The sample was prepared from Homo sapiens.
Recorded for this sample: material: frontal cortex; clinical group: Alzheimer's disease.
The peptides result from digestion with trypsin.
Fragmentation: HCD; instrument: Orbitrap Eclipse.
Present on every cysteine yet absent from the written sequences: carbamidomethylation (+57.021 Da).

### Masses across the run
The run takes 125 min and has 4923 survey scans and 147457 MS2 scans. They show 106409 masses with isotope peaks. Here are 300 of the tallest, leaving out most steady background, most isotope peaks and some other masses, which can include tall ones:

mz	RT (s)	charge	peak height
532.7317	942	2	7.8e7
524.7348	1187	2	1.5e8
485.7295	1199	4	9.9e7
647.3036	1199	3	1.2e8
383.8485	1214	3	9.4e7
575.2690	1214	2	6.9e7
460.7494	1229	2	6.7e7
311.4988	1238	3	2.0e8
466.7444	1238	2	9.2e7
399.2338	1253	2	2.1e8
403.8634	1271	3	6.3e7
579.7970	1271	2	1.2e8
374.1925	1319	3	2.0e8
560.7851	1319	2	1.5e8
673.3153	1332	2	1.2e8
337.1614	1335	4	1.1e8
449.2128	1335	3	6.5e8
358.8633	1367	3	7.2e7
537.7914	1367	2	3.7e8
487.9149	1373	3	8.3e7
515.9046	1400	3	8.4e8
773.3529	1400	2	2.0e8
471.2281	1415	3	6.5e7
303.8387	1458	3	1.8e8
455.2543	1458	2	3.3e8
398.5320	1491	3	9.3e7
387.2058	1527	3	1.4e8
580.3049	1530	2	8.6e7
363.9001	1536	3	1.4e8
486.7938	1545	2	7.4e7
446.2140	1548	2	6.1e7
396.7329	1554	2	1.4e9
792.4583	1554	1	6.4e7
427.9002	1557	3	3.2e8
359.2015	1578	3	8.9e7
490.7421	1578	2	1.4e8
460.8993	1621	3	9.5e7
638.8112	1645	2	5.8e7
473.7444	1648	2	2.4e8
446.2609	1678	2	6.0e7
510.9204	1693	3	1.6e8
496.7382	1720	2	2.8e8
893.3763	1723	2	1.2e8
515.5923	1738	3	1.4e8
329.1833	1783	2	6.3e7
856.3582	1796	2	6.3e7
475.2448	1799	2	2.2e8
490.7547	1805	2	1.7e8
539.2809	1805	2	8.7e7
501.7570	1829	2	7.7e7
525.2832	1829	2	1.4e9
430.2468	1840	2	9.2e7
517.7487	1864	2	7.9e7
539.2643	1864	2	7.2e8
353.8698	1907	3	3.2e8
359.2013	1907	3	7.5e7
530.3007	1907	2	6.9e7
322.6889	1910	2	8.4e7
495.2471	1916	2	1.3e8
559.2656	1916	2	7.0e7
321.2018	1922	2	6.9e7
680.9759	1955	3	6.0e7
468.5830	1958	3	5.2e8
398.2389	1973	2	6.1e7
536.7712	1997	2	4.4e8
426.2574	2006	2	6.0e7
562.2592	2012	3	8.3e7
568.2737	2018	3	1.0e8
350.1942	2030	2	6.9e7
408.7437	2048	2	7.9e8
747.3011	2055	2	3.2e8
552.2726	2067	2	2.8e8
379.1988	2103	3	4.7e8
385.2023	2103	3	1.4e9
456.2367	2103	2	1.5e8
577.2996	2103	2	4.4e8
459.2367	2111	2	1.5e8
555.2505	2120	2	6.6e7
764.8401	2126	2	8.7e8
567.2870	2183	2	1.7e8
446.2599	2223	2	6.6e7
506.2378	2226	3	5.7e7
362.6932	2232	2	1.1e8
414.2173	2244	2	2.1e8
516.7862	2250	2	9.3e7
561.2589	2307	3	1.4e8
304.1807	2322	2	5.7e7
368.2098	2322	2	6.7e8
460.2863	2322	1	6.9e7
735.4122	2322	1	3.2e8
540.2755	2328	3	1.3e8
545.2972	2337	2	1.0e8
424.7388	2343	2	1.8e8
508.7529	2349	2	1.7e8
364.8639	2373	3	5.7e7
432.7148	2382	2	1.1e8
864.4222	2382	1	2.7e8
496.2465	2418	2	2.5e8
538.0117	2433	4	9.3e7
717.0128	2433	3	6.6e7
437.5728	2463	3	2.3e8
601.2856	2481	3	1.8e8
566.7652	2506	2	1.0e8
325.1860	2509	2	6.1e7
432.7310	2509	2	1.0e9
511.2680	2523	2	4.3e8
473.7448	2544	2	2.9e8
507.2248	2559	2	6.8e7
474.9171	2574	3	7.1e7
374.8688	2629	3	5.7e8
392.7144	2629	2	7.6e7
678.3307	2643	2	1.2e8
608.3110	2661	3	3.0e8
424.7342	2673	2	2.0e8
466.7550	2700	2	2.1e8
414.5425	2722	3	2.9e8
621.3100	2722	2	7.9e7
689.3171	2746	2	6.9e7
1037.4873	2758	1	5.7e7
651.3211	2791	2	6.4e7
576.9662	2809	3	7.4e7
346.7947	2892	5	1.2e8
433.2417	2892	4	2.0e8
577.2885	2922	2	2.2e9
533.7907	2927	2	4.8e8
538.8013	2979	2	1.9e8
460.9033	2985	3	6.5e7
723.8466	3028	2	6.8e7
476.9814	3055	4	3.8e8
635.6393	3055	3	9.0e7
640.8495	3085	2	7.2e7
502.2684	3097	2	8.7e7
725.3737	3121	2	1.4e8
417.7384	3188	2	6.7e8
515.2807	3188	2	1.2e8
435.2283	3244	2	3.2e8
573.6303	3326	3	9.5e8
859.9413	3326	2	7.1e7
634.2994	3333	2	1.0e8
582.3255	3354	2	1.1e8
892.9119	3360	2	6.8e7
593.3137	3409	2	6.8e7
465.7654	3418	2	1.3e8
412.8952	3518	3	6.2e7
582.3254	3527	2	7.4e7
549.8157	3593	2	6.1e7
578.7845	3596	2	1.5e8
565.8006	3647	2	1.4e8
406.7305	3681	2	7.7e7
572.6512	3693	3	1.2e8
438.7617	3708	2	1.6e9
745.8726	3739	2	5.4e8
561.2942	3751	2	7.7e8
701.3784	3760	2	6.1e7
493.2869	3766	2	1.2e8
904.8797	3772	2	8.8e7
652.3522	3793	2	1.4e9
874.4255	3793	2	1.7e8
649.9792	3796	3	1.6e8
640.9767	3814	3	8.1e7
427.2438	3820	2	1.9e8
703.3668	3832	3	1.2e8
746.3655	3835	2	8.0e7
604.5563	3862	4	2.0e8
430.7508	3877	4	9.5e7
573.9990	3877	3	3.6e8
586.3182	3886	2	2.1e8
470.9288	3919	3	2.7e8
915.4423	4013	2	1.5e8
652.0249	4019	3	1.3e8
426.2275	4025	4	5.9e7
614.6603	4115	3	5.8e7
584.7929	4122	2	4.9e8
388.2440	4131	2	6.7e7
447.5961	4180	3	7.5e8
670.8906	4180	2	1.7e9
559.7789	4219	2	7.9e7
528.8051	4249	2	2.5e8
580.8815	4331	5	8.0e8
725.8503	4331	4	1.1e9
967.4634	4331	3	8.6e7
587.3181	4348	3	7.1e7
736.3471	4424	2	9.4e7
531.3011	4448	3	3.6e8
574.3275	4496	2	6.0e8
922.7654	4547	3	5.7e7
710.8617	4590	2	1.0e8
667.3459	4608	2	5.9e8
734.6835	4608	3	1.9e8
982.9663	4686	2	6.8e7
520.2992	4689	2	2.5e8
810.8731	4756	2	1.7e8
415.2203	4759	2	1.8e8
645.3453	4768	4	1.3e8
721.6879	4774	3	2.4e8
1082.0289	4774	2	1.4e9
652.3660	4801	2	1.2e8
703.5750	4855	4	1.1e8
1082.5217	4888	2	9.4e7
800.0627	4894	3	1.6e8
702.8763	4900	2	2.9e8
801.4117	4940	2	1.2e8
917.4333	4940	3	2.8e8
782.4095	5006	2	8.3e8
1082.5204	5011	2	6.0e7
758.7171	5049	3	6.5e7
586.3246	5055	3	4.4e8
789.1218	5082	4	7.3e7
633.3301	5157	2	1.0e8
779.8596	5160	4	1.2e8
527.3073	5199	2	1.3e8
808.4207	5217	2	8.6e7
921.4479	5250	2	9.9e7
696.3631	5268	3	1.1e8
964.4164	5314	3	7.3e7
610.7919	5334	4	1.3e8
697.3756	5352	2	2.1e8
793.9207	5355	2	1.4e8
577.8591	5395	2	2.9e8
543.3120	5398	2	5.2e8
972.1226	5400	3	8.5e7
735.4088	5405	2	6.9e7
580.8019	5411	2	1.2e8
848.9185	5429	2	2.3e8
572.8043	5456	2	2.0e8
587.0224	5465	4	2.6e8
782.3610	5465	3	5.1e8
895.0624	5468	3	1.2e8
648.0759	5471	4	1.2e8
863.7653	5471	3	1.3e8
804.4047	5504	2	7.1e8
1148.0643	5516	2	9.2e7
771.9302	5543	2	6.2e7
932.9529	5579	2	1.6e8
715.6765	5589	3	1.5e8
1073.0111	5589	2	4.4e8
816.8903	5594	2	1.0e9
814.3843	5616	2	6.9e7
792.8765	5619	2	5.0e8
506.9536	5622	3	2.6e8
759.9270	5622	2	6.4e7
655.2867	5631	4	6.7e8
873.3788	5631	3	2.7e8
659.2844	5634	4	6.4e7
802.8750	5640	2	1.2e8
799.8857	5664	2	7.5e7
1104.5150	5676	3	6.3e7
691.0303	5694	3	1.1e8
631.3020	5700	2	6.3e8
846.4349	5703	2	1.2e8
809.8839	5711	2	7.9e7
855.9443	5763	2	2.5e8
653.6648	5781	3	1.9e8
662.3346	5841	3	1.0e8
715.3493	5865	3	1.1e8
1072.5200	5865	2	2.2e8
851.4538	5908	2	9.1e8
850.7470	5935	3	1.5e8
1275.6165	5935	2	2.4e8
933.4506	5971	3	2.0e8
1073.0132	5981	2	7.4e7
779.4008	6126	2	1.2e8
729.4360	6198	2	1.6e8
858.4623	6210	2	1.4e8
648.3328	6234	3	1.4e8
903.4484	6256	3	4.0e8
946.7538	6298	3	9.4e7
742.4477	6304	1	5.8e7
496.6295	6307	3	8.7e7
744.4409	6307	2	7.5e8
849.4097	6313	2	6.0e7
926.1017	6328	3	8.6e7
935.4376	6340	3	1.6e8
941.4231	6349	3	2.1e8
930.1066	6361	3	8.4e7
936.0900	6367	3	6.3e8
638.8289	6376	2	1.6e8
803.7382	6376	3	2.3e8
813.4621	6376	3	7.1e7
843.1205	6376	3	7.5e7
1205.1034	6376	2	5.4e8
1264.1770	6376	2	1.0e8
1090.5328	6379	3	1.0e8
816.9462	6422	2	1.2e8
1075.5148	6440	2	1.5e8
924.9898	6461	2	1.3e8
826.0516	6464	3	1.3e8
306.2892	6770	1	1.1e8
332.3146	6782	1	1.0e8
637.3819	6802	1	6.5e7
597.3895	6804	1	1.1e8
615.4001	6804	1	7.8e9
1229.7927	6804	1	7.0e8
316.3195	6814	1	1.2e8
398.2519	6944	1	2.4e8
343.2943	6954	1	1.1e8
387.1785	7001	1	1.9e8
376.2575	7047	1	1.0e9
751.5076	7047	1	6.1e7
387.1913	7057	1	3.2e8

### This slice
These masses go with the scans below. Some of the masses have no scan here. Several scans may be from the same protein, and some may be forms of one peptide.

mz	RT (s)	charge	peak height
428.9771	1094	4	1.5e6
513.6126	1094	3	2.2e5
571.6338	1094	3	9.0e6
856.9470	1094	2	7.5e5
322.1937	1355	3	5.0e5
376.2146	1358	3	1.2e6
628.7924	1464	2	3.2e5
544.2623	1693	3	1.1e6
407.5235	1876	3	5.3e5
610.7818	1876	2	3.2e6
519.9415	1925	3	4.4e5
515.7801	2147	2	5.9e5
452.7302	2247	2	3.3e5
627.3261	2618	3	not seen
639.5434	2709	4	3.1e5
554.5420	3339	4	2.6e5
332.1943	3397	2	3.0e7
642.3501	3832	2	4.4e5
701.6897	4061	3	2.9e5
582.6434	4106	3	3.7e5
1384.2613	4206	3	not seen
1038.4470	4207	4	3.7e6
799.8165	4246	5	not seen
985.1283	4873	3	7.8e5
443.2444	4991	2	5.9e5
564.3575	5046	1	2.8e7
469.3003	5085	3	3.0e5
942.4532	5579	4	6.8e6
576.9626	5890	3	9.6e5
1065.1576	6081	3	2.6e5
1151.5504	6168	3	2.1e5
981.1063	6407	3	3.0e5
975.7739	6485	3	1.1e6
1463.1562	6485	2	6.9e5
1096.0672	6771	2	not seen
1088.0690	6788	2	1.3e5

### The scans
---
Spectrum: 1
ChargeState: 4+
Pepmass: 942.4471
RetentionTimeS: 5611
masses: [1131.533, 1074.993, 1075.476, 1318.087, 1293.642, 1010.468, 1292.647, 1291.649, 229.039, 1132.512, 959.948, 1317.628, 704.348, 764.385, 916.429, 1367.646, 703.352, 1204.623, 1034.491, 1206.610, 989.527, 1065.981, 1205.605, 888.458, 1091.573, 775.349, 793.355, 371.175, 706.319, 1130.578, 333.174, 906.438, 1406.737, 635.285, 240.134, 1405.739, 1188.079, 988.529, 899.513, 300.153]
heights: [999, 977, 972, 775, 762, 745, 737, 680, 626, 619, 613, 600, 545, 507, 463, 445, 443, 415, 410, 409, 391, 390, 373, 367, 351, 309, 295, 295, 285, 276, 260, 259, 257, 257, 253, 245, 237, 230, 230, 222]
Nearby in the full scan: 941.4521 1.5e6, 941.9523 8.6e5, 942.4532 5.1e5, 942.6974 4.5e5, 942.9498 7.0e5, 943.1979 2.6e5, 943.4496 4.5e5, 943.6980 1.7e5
Peptide candidates:
1. IADFGMASLQVGDSLLETSCGSPHYACPEVIKGEK, probability 99%
Source protein: Serine/threonine-protein kinase BRSK1 (BRSK1, Q8TDC3)
Fragment annotation: y20++ (1131.533), y19++ (1074.993), y11 (1293.642), y18++ (1010.468), y17++ (959.948), y24++ (1317.628), y13++ (764.385), y16++ (916.429), b10 (1034.491), y19-H2O++ (1065.981), b8-H2O (775.349), b8 (793.355), b7 (706.319), y10 (1130.578), y3 (333.174), b9 (906.438), b6 (635.285), y21++ (1188.079), y8 (899.513), b3 (300.153)

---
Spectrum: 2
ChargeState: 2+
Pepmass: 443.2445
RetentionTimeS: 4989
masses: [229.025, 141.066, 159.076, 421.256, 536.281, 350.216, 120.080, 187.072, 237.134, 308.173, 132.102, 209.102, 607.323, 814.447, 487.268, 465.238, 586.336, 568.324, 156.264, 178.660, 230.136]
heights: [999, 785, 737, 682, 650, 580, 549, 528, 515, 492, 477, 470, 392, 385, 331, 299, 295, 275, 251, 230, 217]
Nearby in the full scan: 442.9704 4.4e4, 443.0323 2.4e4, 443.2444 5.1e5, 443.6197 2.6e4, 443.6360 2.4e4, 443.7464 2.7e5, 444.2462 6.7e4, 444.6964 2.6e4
Peptide candidates:
1. ADIVHAFL, probability 99%
Source protein: Serine/threonine-protein kinase BRSK1 (BRSK1, Q8TDC3) (or a close relative)
Fragment annotation: a2 (159.076), internal IVHA (421.256), b5 (536.281), y6++ (350.216), immonium F (120.080), b2 (187.072), internal VH (237.134), internal VHA (308.173), y1 (132.102), internal HA (209.102), b6 (607.323), y7 (814.447), y4 (487.268), y5 (586.336)

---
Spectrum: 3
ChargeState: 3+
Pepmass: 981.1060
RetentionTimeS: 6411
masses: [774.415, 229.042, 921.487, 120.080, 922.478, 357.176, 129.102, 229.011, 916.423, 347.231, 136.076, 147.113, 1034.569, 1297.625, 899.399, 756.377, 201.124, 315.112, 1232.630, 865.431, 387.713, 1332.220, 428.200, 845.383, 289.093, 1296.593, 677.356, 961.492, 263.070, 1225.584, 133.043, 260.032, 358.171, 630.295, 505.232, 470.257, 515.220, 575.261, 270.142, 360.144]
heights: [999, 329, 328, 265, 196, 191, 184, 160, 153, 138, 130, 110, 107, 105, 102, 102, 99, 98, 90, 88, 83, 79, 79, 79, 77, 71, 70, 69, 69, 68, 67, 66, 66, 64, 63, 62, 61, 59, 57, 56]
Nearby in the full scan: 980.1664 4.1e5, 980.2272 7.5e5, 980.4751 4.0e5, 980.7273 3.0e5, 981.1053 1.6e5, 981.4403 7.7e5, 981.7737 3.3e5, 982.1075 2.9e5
Peptide candidates:
1. VEQLCSGAAYCQFM(+15.99)DMLFPGCISLK, probability 55%
2. VEQLCSGAAYCQFMDM(+15.99)LFPGCISLK, probability 35%
Source protein: Microtubule-associated protein RP/EB family member 2 (MAPRE2, Q15555)
Fragment annotation under the best match: y7 (774.415), y8 (921.487), immonium F (120.080), b3 (357.176), y1-H2O (129.102), b9 (916.423), y3 (347.231), immonium Y (136.076), y1 (147.113), y9 (1034.569), b9-NH3 (899.399), a2 (201.124), internal PGC (315.112), y7++ (387.713), b8 (845.383), y6 (677.356), internal M(+15.99)D (263.070), immonium C(cam) (133.043), b5 (630.295), b4 (470.257)

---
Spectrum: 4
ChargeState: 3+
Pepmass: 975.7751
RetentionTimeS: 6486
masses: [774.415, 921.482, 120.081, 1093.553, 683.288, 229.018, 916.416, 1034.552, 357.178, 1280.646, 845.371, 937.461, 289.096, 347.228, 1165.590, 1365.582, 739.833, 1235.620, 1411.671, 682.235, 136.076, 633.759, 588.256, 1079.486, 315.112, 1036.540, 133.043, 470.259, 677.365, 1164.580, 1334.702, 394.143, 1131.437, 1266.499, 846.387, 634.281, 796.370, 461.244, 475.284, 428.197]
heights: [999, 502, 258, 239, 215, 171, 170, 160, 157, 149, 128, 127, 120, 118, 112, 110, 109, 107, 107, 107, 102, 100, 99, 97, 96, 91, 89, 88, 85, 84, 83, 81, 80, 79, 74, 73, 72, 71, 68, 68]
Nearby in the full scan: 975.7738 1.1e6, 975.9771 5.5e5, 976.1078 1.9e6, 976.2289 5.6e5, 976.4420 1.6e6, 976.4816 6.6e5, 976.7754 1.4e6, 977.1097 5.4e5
Peptide candidates:
1. VEQLCSGAAYCQFMDMLFPGCISLK, probability 99%
Source protein: Microtubule-associated protein RP/EB family member 2 (MAPRE2, Q15555)
Fragment annotation: y7 (774.415), y8 (921.482), immonium F (120.081), b9 (916.416), y9 (1034.552), b3 (357.178), y11 (1280.646), b8 (845.371), internal CQ (289.096), y3 (347.228), y10 (1165.590), y12 (1411.671), immonium Y (136.076), b10 (1079.486), internal PGC (315.112), immonium C(cam) (133.043), b4 (470.259), y6 (677.365), internal FMD (394.143), y8++ (461.244), internal PGCI (428.197)

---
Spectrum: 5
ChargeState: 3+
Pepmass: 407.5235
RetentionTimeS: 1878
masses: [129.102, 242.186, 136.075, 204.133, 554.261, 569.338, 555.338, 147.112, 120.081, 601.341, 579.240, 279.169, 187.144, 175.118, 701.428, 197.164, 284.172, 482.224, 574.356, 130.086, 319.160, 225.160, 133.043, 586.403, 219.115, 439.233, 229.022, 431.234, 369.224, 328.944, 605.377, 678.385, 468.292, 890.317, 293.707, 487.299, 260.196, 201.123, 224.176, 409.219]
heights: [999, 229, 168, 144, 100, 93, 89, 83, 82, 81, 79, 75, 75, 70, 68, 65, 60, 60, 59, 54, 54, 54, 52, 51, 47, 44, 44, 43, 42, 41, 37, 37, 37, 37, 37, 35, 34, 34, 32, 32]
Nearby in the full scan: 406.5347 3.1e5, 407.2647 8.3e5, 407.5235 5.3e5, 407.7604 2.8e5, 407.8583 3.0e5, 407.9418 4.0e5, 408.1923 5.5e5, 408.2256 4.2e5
Peptide candidates:
1. KFYDANYDGK, probability 99%
Source protein: Microtubule-associated protein RP/EB family member 2 (MAPRE2, Q15555)
Fragment annotation: y1-H2O (129.102), immonium Y (136.075), y2 (204.133), b4 (554.261), y1 (147.112), immonium F (120.081), y5-NH3 (579.240), y4 (482.224), y1-NH3 (130.086), y3 (319.160), b3 (439.233)

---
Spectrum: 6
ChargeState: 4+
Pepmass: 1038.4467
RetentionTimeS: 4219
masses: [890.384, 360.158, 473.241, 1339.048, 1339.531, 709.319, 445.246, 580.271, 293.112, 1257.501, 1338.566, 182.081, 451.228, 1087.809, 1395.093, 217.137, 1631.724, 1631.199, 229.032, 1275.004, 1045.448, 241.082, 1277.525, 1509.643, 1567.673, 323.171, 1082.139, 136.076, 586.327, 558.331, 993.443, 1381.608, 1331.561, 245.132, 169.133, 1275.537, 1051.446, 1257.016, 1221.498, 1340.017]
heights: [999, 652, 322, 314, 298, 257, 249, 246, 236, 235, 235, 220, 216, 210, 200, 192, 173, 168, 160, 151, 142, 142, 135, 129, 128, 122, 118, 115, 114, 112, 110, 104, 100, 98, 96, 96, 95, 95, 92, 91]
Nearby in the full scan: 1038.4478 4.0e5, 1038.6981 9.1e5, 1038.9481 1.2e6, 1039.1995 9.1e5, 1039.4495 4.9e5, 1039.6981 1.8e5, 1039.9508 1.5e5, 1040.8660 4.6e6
Peptide candidates:
1. LMDILYASEEHEGHTEEPEAEEQAHEQQPPQQEEY, probability 60%
Source protein: Microtubule-associated protein RP/EB family member 2 (MAPRE2, Q15555), if the peptide is right
Fragment annotation: y7 (890.384), b3 (360.158), b4 (473.241), internal PPQQEE (709.319), a4 (445.246), internal PPQQE (580.271), y2-H2O (293.112), y1 (182.081), internal QQPP (451.228), b28+++ (1087.809), a2 (217.137), b28++ (1631.199), internal QPP (323.171), immonium Y (136.076), b5 (586.327), a5 (558.331), b2 (245.132), y10 (1275.537)

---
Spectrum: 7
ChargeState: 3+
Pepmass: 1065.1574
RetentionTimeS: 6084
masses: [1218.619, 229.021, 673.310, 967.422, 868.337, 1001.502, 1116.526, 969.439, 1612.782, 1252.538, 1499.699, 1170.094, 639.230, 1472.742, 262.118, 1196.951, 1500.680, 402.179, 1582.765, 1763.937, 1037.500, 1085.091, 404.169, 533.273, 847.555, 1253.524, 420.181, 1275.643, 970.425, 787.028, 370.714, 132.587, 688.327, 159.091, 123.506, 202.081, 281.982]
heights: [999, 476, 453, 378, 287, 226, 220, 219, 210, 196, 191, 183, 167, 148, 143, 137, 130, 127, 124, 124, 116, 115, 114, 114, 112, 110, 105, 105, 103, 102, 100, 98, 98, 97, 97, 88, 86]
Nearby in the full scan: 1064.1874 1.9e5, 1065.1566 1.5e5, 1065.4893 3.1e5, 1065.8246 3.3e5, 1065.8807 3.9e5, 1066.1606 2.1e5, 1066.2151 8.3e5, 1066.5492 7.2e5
Peptide candidates: no confident match

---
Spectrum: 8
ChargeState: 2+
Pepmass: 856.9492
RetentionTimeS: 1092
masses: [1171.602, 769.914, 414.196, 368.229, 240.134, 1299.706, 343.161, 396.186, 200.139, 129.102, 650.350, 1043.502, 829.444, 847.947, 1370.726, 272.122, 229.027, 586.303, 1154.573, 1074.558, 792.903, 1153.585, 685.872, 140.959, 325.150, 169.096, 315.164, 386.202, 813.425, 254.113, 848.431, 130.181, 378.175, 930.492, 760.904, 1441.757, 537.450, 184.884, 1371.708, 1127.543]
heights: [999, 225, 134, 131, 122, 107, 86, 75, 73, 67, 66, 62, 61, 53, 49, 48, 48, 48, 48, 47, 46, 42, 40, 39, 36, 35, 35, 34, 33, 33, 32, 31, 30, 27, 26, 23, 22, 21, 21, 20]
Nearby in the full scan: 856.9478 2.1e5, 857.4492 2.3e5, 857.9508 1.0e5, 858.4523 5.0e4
Peptide candidates:
1. SSPAAKPGSTPSRPSSAK, probability 99%
Source protein: Microtubule-associated protein RP/EB family member 2 (MAPRE2, Q15555)
Fragment annotation: y12 (1171.602), y16++ (769.914), b5 (414.196), internal PAAK (368.229), internal PAA (240.134), y13 (1299.706), b4 (343.161), b5-H2O (396.186), y2-H2O (200.139), y1-H2O (129.102), y13++ (650.350), y8 (829.444), prec-H2O++ (847.947), y14 (1370.726), b3 (272.122), y12++ (586.303), y12-NH3 (1154.573), y11 (1074.558), y12-H2O (1153.585), y14++ (685.872), b4-H2O (325.150), internal PA (169.096), a4 (315.164), a5 (386.202), y17++ (813.425), b3-H2O (254.113), prec-NH3++ (848.431), y9 (930.492), y16-H2O++ (760.904), y15 (1441.757)

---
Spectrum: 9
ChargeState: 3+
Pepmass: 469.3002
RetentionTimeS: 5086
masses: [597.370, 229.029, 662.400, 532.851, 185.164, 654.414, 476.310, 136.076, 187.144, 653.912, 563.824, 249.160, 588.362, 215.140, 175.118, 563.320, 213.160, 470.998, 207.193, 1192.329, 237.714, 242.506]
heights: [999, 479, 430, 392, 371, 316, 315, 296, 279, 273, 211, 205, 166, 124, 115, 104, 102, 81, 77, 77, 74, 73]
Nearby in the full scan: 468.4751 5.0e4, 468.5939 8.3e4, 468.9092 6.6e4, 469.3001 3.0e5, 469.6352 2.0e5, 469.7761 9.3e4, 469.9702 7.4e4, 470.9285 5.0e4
Peptide candidates:
1. VIELPLRPLLSR, probability 90%
Source protein: Serine/threonine-protein kinase ULK3 (ULK3, Q6PHR2)
Fragment annotation: y10++ (597.370), y9++ (532.851), a2 (185.164), y11++ 13C (654.414), y8++ (476.310), y11++ (653.912), y10-H2O++ (588.362), y1 (175.118), b2 (213.160)

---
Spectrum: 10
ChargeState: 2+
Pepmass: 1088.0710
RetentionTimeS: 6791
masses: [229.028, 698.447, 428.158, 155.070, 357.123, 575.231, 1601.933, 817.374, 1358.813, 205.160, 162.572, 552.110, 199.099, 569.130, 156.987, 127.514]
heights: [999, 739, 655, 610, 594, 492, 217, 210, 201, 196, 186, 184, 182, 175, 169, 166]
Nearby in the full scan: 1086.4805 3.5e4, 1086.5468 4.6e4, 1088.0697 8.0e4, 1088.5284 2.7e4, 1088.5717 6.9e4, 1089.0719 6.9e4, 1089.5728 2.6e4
Peptide candidates:
1. (-17.03)-QMNAFLEGFTELLPIDLIK, probability 90%
Source protein: E3 ubiquitin-protein ligase NEDD4-like (NEDD4L, Q96PU5)
Fragment annotation: y6 (698.447), b4 (428.158), b3 (357.123), b5 (575.231), y12 (1358.813)

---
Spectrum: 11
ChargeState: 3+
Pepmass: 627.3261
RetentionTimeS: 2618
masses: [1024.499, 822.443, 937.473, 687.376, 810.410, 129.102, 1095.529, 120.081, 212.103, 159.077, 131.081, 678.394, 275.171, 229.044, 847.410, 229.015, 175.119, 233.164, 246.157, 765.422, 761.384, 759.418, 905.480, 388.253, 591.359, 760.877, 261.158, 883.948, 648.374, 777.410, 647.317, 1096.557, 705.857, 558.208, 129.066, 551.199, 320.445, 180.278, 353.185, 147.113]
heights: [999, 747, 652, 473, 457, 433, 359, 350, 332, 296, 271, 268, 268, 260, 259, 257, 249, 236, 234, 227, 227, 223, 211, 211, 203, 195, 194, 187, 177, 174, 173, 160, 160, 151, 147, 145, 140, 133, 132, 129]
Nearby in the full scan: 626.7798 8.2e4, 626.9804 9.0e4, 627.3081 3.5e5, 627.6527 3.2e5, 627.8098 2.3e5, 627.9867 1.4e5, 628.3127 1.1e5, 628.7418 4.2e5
Peptide candidates: unidentified
Seems to contain ions of: ASASDGSSFVVAR, 2+, precursor 627.31. Ions: b2 (159.077), y1 (175.119), y2 (246.157), y5 (591.359), y6 (678.394), y7 (765.422), y8 (822.443), y9 (937.473), y10 (1024.499)

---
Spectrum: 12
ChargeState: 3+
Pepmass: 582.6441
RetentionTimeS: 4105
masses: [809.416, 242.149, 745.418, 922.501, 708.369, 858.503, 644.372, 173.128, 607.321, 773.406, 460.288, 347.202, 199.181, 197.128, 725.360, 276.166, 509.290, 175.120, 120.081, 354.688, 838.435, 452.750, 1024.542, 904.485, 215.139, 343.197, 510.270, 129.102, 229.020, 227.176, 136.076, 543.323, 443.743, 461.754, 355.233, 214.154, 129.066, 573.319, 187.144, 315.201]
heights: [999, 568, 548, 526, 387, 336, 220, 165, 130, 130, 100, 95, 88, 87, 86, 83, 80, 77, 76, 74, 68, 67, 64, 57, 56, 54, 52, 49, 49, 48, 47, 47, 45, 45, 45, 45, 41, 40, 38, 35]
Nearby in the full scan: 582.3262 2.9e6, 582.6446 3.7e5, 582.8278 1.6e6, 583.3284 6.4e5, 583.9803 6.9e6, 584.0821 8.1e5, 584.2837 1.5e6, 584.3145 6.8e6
Peptide candidates:
1. SIPSLSHSVLSQTSFR, probability 75%
2. SIPSLSHSVISQTSFR, probability 15%
Source protein: Serine/threonine-protein kinase BRSK1 (BRSK1, Q8TDC3) (or a close relative)
Fragment annotation under the best match: b8 (809.416), a2 (173.128), y14++ (773.406), y6 (725.360), y1 (175.120), immonium F (120.081), y7 (838.435), y9 (1024.542), y4 (510.270)

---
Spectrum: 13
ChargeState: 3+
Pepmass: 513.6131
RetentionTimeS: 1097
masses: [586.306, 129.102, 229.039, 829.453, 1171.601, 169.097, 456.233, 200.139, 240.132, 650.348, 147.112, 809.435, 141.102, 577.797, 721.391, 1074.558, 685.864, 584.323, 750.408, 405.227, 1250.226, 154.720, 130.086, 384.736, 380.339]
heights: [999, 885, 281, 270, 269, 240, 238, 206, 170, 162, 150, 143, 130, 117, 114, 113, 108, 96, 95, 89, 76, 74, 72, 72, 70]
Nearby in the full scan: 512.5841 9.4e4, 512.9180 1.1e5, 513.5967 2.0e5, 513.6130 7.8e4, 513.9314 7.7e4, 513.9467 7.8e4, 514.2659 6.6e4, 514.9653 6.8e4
Against scan 8, this peptide measures about 174.07 Da lighter. The two peak together, so the shorter may have broken off the longer in the ion source. Shared peaks include that scan's y8, y11, y12, y12++, y13++ and y14++. Shifted by that mass: scan 8's b4 to 169.097 (b2 here), b5 to 240.132 (b3 here).
Peptide candidates:
1. PAAKPGSTPSRPSSAK, probability 90%
Source protein: Microtubule-associated protein RP/EB family member 2 (MAPRE2, Q15555)
Fragment annotation: y12++ (586.306), y1-H2O (129.102), y8 (829.453), y12 (1171.601), b2 (169.097), y2-H2O (200.139), b3 (240.132), y13++ (650.348), y1 (147.112), a2 (141.102), y12-NH3++ (577.797), y15++ (721.391), y11 (1074.558), y14++ (685.864), y1-NH3 (130.086)

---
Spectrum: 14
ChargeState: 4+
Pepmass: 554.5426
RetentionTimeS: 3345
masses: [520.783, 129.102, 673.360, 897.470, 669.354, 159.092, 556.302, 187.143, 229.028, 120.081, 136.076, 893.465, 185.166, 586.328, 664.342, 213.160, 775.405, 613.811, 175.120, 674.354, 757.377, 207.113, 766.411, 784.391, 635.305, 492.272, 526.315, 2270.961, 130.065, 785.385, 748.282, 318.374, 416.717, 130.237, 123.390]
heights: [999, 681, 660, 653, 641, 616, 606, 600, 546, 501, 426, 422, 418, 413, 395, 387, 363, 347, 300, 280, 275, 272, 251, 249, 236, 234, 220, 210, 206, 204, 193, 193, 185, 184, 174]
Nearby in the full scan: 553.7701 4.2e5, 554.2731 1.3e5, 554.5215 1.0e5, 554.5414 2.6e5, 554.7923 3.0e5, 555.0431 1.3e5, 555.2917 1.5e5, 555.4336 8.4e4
Peptide candidates:
1. KSMEVLSITDAGGGGSPVPTRR, probability 90%
Source protein: Serine/threonine-protein kinase BRSK1 (BRSK1, Q8TDC3)
Fragment annotation: y11++ (520.783), y12++ (556.302), y14++ (664.342), b7 (775.405), y13++ (613.811), y1 (175.120), b7-H2O (757.377), y10++ (492.272), b17-H2O++ (785.385)

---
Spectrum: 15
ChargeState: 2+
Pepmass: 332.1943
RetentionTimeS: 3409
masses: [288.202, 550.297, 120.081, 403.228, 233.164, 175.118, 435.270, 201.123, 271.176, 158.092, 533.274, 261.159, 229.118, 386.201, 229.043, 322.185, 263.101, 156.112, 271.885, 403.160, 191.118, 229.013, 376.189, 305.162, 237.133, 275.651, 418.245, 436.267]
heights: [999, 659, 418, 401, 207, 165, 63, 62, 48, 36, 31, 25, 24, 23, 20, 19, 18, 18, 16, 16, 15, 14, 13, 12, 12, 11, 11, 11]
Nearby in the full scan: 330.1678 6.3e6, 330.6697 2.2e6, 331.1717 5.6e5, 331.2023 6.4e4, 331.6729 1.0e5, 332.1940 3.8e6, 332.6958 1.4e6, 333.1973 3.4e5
Peptide candidates: unknown

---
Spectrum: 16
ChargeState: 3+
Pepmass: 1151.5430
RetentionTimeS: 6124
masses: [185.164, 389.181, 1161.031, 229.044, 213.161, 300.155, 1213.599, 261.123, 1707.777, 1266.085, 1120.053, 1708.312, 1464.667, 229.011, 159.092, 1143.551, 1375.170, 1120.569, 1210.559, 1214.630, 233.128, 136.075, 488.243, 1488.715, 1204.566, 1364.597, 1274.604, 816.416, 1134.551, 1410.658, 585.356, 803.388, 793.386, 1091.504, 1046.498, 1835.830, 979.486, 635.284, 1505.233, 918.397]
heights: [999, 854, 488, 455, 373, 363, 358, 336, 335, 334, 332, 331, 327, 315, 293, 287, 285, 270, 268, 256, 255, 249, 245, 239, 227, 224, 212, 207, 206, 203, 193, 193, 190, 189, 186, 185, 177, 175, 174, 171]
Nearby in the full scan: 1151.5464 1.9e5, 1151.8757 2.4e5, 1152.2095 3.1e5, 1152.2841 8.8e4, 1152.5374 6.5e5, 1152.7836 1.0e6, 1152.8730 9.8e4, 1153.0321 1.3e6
Compared with scan 1, the neutral mass is about 314.15 Da lighter. Shared peaks include that scan's b3 and b6. Moved by the same mass: scan 1's y8 to 585.356 (y5 here), y10 to 816.416 (y7 here), y11 to 979.486 (y8 here).
Peptide candidates:
1. IADFGMASLQVGDSLLETSCGSPHYACPEVIK, probability 60%
Source protein: Serine/threonine-protein kinase BRSK1 (BRSK1, Q8TDC3), if the peptide is right
Fragment annotation: b3 (300.155), y10 (1213.599), immonium Y (136.075), b15-NH3 (1488.715), y7 (816.416), y5 (585.356), y8 (979.486), b6 (635.284)

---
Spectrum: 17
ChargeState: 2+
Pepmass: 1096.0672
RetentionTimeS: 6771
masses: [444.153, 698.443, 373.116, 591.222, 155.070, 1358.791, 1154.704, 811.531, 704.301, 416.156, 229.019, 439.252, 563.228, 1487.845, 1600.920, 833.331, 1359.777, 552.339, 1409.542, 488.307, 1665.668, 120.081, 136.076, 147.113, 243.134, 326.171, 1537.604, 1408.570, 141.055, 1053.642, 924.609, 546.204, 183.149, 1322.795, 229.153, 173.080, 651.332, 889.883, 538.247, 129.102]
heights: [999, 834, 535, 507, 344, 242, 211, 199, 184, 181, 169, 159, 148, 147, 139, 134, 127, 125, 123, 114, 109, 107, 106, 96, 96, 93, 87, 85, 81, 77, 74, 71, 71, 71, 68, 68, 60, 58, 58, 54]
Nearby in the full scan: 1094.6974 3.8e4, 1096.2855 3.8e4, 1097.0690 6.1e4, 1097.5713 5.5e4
Compared with scan 10, the neutral mass is about 15.99 Da heavier. Shared peaks include that scan's y6 and y12. Moved by the same mass: that scan's b3 to 373.116, b4 to 444.153, b5 to 591.222.
Peptide candidates:
1. (-17.03)-QM(+15.99)NAFLEGFTELLPIDLIK, probability 99%
Source protein: E3 ubiquitin-protein ligase NEDD4-like (NEDD4L, Q96PU5)
Fragment annotation: b4 (444.153), y6 (698.443), b3 (373.116), b5 (591.222), y12 (1358.791), y10 (1154.704), y7 (811.531), b6 (704.301), a4 (416.156), internal LPID (439.252), a5 (563.228), y13 (1487.845), y14 (1600.920), internal PIDLI (552.339), y4 (488.307), immonium F (120.081), y1 (147.113), internal LE (243.134), internal PID (326.171), y9 (1053.642), y8 (924.609), y1-H2O (129.102)

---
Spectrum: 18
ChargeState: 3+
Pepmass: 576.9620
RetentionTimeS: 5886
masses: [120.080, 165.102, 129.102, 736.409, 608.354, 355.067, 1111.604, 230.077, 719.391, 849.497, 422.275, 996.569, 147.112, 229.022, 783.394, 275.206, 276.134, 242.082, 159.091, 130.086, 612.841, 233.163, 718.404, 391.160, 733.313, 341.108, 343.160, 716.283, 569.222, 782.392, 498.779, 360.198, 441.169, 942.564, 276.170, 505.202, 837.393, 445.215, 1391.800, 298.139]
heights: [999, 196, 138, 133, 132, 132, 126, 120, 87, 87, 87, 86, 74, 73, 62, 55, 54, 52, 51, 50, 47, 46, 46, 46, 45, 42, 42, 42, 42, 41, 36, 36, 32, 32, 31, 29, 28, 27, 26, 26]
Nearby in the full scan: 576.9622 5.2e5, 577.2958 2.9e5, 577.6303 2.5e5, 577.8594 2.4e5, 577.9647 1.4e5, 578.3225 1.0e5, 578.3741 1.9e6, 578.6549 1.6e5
Peptide candidates:
1. FQDNLDFIQWFKK, probability 99%
Source protein: Microtubule-associated protein RP/EB family member 2 (MAPRE2, Q15555)
Fragment annotation: immonium F (120.080), y1-H2O (129.102), y5 (736.409), y4 (608.354), internal DN (230.077), y5-NH3 (719.391), y6 (849.497), y3 (422.275), y7 (996.569), y1 (147.112), y2 (275.206), b2 (276.134), immonium W (159.091), y1-NH3 (130.086), y9++ (612.841), b3 (391.160), b6 (733.313), internal DNL (343.160), b6-NH3 (716.283), y5-NH3++ (360.198), internal FK (276.170), b4 (505.202)

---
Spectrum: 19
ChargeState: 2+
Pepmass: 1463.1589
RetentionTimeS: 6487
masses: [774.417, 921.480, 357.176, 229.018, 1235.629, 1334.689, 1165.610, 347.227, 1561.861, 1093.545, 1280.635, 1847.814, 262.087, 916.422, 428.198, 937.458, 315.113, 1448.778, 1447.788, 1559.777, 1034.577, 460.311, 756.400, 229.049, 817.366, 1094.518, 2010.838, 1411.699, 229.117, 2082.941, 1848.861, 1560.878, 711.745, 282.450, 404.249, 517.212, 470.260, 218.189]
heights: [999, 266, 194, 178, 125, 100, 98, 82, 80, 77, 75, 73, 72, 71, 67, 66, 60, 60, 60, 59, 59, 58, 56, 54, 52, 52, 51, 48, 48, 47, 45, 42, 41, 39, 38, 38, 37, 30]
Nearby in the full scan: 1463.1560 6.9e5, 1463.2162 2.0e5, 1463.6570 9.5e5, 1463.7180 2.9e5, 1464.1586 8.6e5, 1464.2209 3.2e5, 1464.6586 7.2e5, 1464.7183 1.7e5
Same neutral mass as scan 4, in a different charge state and at about the same time. Recurring here: that scan's b4, b9, y3, y7, y8, y10, y11 and y12.
Peptide candidates:
1. VEQLCSGAAYCQFMDMLFPGCISLK, probability 99%
Source protein: Microtubule-associated protein RP/EB family member 2 (MAPRE2, Q15555)
Fragment annotation: y7 (774.417), y8 (921.480), b3 (357.176), y10 (1165.610), y3 (347.227), y11 (1280.635), b9 (916.422), internal PGCI (428.198), internal PGC (315.113), y9 (1034.577), y4 (460.311), y7-H2O (756.400), y12 (1411.699), b2 (229.117), b4 (470.260)

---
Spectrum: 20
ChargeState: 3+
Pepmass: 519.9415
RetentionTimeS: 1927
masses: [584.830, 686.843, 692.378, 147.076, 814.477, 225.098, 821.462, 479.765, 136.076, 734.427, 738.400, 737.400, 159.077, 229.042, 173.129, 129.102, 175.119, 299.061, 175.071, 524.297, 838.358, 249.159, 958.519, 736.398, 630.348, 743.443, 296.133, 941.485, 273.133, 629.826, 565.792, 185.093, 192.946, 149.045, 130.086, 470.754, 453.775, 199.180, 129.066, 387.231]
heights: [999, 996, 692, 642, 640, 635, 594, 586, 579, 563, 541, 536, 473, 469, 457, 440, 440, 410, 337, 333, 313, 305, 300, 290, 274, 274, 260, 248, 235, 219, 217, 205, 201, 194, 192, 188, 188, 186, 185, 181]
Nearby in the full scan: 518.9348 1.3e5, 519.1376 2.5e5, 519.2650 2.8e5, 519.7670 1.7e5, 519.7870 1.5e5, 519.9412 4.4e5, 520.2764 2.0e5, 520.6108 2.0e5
Peptide candidates:
1. SSGGTPLHSPLHTPR(+14.02), probability 70%
Source protein: Serine/threonine-protein kinase BRSK1 (BRSK1, Q8TDC3), if the peptide is right
Fragment annotation: y10++ (584.830), y13++ (692.378), a2 (147.076), y7 (821.462), y8++ (479.765), y6 (734.427), b2 (175.071), y4 (524.297), y8 (958.519), y8-NH3 (941.485), y8-H2O++ (470.754), y3 (387.231)

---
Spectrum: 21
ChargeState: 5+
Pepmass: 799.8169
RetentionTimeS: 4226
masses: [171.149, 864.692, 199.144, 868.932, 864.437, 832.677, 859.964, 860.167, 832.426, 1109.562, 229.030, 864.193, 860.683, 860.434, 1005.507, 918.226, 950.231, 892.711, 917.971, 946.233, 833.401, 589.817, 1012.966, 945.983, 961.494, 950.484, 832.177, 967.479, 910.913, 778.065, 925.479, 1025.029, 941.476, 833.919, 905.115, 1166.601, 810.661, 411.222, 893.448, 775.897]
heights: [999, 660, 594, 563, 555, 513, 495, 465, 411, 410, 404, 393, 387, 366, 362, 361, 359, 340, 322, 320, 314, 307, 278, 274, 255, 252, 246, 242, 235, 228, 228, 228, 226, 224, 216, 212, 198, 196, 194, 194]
Peptide candidates:
1. VVETIQAQLLSTHDQPSVQALADEKN(+0.98)GAQTRPAGAPPR, probability 55%
Source protein: Serine/threonine-protein kinase BRSK1 (BRSK1, Q8TDC3), if the peptide is right
Fragment annotation: a2 (171.149), b2 (199.144), y17++ (868.932), b15++ (832.426), y22-NH3++ (1109.562), y17-NH3++ (860.434), y12++ (589.817), y28+++ (967.479), y23+++ (778.065), y18++ (925.479), y20++ (1025.029), y23++ (1166.601), b4-H2O (411.222), y15++ (775.897)

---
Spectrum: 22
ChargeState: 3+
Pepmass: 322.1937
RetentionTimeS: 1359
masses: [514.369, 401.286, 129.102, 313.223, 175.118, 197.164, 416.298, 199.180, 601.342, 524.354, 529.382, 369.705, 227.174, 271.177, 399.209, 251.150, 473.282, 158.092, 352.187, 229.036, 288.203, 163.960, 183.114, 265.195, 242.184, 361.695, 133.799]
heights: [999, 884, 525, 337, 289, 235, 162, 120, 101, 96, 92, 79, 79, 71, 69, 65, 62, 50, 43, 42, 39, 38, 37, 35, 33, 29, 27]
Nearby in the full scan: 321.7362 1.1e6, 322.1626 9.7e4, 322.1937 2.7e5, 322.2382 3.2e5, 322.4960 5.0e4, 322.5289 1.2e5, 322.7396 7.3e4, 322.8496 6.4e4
Peptide candidates: no reliable match

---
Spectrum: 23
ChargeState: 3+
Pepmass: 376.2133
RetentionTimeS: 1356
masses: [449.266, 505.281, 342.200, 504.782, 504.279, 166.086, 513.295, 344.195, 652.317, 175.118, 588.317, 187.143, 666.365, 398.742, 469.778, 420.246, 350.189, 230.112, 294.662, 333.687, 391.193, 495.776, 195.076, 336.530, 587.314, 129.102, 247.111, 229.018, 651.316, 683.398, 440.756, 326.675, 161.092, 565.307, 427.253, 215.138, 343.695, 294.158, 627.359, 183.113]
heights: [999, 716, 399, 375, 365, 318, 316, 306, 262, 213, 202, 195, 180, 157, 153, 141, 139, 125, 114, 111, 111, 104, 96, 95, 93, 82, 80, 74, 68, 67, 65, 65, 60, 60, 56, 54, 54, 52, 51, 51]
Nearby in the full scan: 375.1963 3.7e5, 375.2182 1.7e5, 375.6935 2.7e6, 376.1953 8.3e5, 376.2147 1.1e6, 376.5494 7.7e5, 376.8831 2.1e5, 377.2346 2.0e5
Peptide candidates:
1. TQTLPSR(+14.02)GPR, probability 80%
Source protein: Serine/threonine-protein kinase BRSK1 (BRSK1, Q8TDC3), if the peptide is right
Fragment annotation: y8++ (449.266), y6++ (342.200), y9-NH3++ (504.782), y9++ (513.295), y1 (175.118), internal TL-CO (187.143), y6-NH3 (666.365), y7++ (398.742), b2 (230.112), y6-NH3++ (333.687), y6 (683.398), y8-NH3++ (440.756), internal TL (215.138)

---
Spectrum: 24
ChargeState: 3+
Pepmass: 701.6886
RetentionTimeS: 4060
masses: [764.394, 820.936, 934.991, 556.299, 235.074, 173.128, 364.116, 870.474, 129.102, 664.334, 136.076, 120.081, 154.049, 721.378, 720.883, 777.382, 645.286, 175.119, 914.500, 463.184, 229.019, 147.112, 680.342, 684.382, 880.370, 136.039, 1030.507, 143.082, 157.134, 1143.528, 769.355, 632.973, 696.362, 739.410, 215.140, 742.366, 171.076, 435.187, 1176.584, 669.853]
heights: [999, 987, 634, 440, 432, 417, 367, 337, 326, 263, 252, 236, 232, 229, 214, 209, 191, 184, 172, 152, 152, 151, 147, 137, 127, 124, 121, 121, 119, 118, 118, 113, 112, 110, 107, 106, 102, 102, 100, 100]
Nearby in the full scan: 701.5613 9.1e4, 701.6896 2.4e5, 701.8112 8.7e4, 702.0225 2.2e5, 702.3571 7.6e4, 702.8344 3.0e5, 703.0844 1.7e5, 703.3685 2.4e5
Relative to scan 14, the neutral mass is about 112.10 Da lighter. Shared peaks include scan 14's y1, y12++ and y14++.
Peptide candidates:
1. SM(+15.99)EVLSITDAGGGGSPVPTRR, probability 90%
Source protein: Serine/threonine-protein kinase BRSK1 (BRSK1, Q8TDC3)
Fragment annotation: y16++ (764.394), y17++ (820.936), y19++ (934.991), y12++ (556.299), b2 (235.074), b3 (364.116), y18++ (870.474), y14++ (664.334), y15++ 13C (721.378), y15++ (720.883), b6-H2O (645.286), y1 (175.119), b4 (463.184), internal IT (215.140), b2-CH4SO (171.076), a4 (435.187)

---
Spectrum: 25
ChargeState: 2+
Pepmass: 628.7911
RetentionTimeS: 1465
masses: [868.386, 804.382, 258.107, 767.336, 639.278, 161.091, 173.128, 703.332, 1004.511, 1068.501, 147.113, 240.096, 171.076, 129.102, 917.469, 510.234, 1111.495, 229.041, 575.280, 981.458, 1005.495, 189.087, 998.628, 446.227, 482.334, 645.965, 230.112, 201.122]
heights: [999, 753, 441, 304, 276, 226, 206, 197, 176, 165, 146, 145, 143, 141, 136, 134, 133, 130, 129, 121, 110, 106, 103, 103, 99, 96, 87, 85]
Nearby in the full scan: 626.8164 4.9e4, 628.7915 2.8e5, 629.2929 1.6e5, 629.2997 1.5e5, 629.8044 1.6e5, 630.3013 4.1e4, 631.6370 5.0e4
Peptide candidates:
1. STSITQETM(+15.99)SR, probability 99%
Source protein: Microtubule-associated protein RP/EB family member 2 (MAPRE2, Q15555)
Fragment annotation: y7 (868.386), y7-CH4SO (804.382), b3-H2O (258.107), y6 (767.336), y5 (639.278), a2 (161.091), internal SI-CO (173.128), y9 (1068.501), b2-H2O (171.076), y8-CH4SO (917.469), y4 (510.234), y5-CH4SO (575.280), b2 (189.087), internal TQ (230.112), internal SI (201.122)

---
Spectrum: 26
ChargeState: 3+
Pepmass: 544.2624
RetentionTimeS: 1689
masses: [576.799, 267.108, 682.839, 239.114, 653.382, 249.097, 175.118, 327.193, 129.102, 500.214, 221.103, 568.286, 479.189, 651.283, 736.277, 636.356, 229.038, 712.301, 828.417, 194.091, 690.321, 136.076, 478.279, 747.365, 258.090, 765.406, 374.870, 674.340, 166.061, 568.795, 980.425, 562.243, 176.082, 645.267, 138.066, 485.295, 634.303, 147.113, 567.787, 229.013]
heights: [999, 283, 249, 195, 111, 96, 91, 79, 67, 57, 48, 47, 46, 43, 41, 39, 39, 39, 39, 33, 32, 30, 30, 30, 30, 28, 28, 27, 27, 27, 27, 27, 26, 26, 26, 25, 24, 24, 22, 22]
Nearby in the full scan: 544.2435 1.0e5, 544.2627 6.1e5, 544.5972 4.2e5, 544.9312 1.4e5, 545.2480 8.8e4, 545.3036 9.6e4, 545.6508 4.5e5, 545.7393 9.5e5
Peptide candidates:
1. HEPDPCLEPAPGRR, probability 99%
Source protein: Serine/threonine-protein kinase BRSK1 (BRSK1, Q8TDC3)
Fragment annotation: y10++ (576.799), b2 (267.108), y12++ (682.839), a2 (239.114), y6 (653.382), b2-H2O (249.097), y1 (175.118), y6++ (327.193), internal PCLE (500.214), y10-NH3++ (568.286), b4 (479.189), b6 (736.277), y6-NH3 (636.356), y13++ (747.365), internal PC (258.090), y7-NH3 (765.406), y4 (485.295), y11++ (634.303), y10-H2O++ (567.787)

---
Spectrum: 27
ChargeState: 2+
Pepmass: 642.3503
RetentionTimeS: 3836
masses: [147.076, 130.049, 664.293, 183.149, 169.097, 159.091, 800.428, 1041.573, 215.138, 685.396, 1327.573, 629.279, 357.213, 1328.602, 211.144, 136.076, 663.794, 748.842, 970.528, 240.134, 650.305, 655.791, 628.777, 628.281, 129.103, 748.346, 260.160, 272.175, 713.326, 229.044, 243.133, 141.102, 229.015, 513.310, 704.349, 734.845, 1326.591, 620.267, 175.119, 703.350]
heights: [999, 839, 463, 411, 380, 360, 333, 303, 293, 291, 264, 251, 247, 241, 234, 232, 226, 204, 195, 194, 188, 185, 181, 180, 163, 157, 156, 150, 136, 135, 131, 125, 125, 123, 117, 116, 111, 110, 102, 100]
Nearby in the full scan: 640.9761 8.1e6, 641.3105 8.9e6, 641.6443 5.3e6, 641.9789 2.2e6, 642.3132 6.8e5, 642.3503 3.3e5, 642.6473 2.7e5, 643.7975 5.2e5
Peptide candidates:
1. EIAGLDTAPQIR, probability 99%
Source protein: Inactive tyrosine-protein kinase PEAK1 (PEAK1, Q9H792)
Fragment annotation: y7 (800.428), y10 (1041.573), a2 (215.138), y6 (685.396), y9 (970.528), b2 (243.133), y4 (513.310), y1 (175.119)

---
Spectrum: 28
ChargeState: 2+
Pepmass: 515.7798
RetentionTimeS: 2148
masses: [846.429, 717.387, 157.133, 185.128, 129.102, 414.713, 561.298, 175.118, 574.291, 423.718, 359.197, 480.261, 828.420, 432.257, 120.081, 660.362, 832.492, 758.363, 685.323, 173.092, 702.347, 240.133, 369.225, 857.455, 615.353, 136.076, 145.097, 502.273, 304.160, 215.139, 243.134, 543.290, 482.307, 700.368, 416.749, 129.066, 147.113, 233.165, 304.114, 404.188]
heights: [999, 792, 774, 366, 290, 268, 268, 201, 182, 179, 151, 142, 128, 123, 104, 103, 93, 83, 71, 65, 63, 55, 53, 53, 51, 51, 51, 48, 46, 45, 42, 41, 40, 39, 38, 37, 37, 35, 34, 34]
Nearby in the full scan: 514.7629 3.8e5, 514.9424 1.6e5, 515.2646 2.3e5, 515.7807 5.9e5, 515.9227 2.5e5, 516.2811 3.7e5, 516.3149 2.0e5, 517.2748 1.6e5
Peptide candidates:
1. ALEGVEKER, probability 99%
Source protein: Microtubule-associated protein RP/EB family member 2 (MAPRE2, Q15555)
Fragment annotation: y7 (846.429), y6 (717.387), a2 (157.133), b2 (185.128), y7-H2O++ (414.713), y4 (561.298), y1 (175.118), y7++ (423.718), y6++ (359.197), y8++ (480.261), y7-H2O (828.420), y3 (432.257), y5 (660.362), y2 (304.160), internal LE-CO (215.139), internal LE (243.134), y4-H2O (543.290)

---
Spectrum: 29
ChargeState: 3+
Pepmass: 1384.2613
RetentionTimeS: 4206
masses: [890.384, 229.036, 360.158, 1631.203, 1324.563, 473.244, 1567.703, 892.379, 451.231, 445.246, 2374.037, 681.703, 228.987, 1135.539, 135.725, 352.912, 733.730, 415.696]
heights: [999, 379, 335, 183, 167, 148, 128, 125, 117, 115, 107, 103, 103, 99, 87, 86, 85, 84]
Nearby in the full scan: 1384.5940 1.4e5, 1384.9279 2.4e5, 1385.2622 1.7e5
Peptide candidates:
1. LMDILYASEEHEGHTEEPEAEEQAHEQQPPQQEEY, probability 60%
Source protein: Microtubule-associated protein RP/EB family member 2 (MAPRE2, Q15555), if the peptide is right
Fragment annotation: y7 (890.384), b3 (360.158), b28++ (1631.203), b4 (473.244), internal QQPP (451.231), a4 (445.246)

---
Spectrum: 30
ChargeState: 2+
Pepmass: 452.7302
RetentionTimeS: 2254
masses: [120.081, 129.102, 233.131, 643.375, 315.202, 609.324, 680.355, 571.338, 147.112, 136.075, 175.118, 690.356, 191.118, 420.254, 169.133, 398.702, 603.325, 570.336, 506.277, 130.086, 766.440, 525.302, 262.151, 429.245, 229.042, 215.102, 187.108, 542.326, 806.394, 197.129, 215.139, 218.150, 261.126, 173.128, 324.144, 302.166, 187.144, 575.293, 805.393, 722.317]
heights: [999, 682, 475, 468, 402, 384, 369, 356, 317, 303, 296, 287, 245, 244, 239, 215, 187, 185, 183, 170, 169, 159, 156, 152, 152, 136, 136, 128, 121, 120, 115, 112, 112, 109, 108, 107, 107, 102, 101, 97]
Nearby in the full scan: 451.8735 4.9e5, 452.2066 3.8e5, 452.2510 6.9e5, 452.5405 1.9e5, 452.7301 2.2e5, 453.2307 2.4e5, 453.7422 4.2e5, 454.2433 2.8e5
Peptide candidates:
1. VDSPMLSR, probability 99%
Source protein: Serine/threonine-protein kinase BRSK1 (BRSK1, Q8TDC3)
Fragment annotation: y1 (175.118), y6 (690.356), y5 (603.325), y4 (506.277), y2 (262.151), b2 (215.102), a2 (187.108), y5++ (302.166), y7 (805.393)
Probable second peptide in the scan: M(+15.99)LTINPAK, 2+, precursor 452.25. Ions: y1 (147.112), y2 (218.150), b2 (261.126), y3 (315.202), y4 (429.245), y5 (542.326), y6 (643.375)

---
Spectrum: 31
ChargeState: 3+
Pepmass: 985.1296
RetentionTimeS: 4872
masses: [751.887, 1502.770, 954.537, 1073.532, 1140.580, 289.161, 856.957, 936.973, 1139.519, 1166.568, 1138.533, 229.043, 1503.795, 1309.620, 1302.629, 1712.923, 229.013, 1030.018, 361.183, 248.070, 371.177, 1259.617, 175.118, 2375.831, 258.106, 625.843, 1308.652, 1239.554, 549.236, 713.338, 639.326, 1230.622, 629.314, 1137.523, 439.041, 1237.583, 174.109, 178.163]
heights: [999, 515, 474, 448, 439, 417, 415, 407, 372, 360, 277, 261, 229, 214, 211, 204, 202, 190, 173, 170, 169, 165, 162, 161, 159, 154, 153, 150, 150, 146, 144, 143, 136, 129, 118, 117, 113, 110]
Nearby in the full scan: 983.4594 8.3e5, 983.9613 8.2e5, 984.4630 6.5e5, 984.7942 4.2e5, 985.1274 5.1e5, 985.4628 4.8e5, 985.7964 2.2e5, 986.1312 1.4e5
Peptide candidates: no confident match

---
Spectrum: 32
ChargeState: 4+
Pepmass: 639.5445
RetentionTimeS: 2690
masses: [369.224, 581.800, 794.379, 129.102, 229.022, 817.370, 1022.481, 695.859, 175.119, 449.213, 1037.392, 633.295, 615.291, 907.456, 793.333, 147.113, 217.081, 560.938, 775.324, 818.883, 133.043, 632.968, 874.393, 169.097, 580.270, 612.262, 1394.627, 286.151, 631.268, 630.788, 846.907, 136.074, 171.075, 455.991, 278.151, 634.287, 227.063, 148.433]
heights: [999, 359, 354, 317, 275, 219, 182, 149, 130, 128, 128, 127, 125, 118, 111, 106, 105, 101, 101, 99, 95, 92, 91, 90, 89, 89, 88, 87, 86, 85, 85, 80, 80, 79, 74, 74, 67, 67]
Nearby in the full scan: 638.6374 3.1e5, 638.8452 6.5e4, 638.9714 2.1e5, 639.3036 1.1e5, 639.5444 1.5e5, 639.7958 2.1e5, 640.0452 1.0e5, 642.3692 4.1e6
Peptide candidates:
1. ERYPSCEDQDLPPRNDVDPPR, probability 90%
Source protein: Serine/threonine-protein kinase BRSK1 (BRSK1, Q8TDC3)
Fragment annotation: y3 (369.224), y10++ (581.800), y7-H2O (794.379), y12++ (695.859), y1 (175.119), b3 (449.213), b8 (1037.392), b5 (633.295), b5-H2O (615.291), b6 (793.333), b6-H2O (775.324), immonium C(cam) (133.043), b2 (286.151), immonium Y (136.074)

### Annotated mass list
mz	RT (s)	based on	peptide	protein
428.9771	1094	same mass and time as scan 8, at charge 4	SSPAAKPGSTPSRPSSAK	MAPRE2
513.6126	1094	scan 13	PAAKPGSTPSRPSSAK	MAPRE2
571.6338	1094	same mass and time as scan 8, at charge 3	SSPAAKPGSTPSRPSSAK	MAPRE2
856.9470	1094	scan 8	SSPAAKPGSTPSRPSSAK	MAPRE2
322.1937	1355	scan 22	no label	-
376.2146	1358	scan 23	TQTLPSR(+14.02)GPR (uncertain)	BRSK1, if the peptide is right
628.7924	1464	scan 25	STSITQETM(+15.99)SR	MAPRE2
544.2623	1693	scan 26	HEPDPCLEPAPGRR	BRSK1
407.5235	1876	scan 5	KFYDANYDGK	MAPRE2
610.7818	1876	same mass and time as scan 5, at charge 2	KFYDANYDGK	MAPRE2
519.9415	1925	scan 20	SSGGTPLHSPLHTPR(+14.02) (uncertain)	BRSK1, if the peptide is right
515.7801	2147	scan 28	ALEGVEKER	MAPRE2
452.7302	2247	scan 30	VDSPMLSR	BRSK1
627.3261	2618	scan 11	no label	-
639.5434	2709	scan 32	ERYPSCEDQDLPPRNDVDPPR	BRSK1
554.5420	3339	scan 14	KSMEVLSITDAGGGGSPVPTRR	BRSK1
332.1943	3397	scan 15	no label	-
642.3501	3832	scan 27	EIAGLDTAPQIR	PEAK1
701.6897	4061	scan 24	SM(+15.99)EVLSITDAGGGGSPVPTRR	BRSK1
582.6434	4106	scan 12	SIPSLSHSVLSQTSFR (I or L uncertain)	BRSK1 (or a close relative)
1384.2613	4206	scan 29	LMDILYASEEHEGHTEEPEAEEQAHEQQPPQQEEY (uncertain)	MAPRE2, if the peptide is right
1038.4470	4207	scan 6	LMDILYASEEHEGHTEEPEAEEQAHEQQPPQQEEY (uncertain)	MAPRE2, if the peptide is right
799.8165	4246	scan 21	VVETIQAQLLSTHDQPSVQALADEKN(+0.98)GAQTRPAGAPPR (uncertain)	BRSK1, if the peptide is right
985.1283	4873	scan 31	no label	-
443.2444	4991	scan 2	ADIVHAFL	BRSK1 (or a close relative)
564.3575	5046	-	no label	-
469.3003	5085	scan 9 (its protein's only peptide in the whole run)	VIELPLRPLLSR	ULK3 (rests on one peptide)
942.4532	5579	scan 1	IADFGMASLQVGDSLLETSCGSPHYACPEVIKGEK	BRSK1
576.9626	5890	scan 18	FQDNLDFIQWFKK	MAPRE2
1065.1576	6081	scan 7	no label	-
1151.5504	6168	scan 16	IADFGMASLQVGDSLLETSCGSPHYACPEVIK (uncertain)	BRSK1, if the peptide is right
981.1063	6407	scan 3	VEQLCSGAAYCQFM(+15.99)DMLFPGCISLK (site uncertain)	MAPRE2
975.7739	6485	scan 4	VEQLCSGAAYCQFMDMLFPGCISLK	MAPRE2
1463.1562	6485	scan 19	VEQLCSGAAYCQFMDMLFPGCISLK	MAPRE2
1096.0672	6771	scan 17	(-17.03)-QM(+15.99)NAFLEGFTELLPIDLIK	NEDD4L
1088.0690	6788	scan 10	(-17.03)-QMNAFLEGFTELLPIDLIK	NEDD4L

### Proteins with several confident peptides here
- Scans 1, 2, 12, 14, 24, 26, 30 and 32: 8 peptides of Serine/threonine-protein kinase BRSK1 (BRSK1, Q8TDC3). These scans cover residues 172-206, 290-303, 359-379, 382-389, 398-419 and 622-645 of its 778 residues. 2 of the peptides could also come from a close relative. Scans 16, 20, 21 and 23 may belong here too.
- Scans 3, 4, 5, 8, 13, 18, 19, 25 and 28: 7 peptides of Microtubule-associated protein RP/EB family member 2 (MAPRE2, Q15555). These scans cover residues 50-60, 78-102, 144-165, 208-225 and 257-265 of its 327 residues. Scans 6 and 29 may belong here too.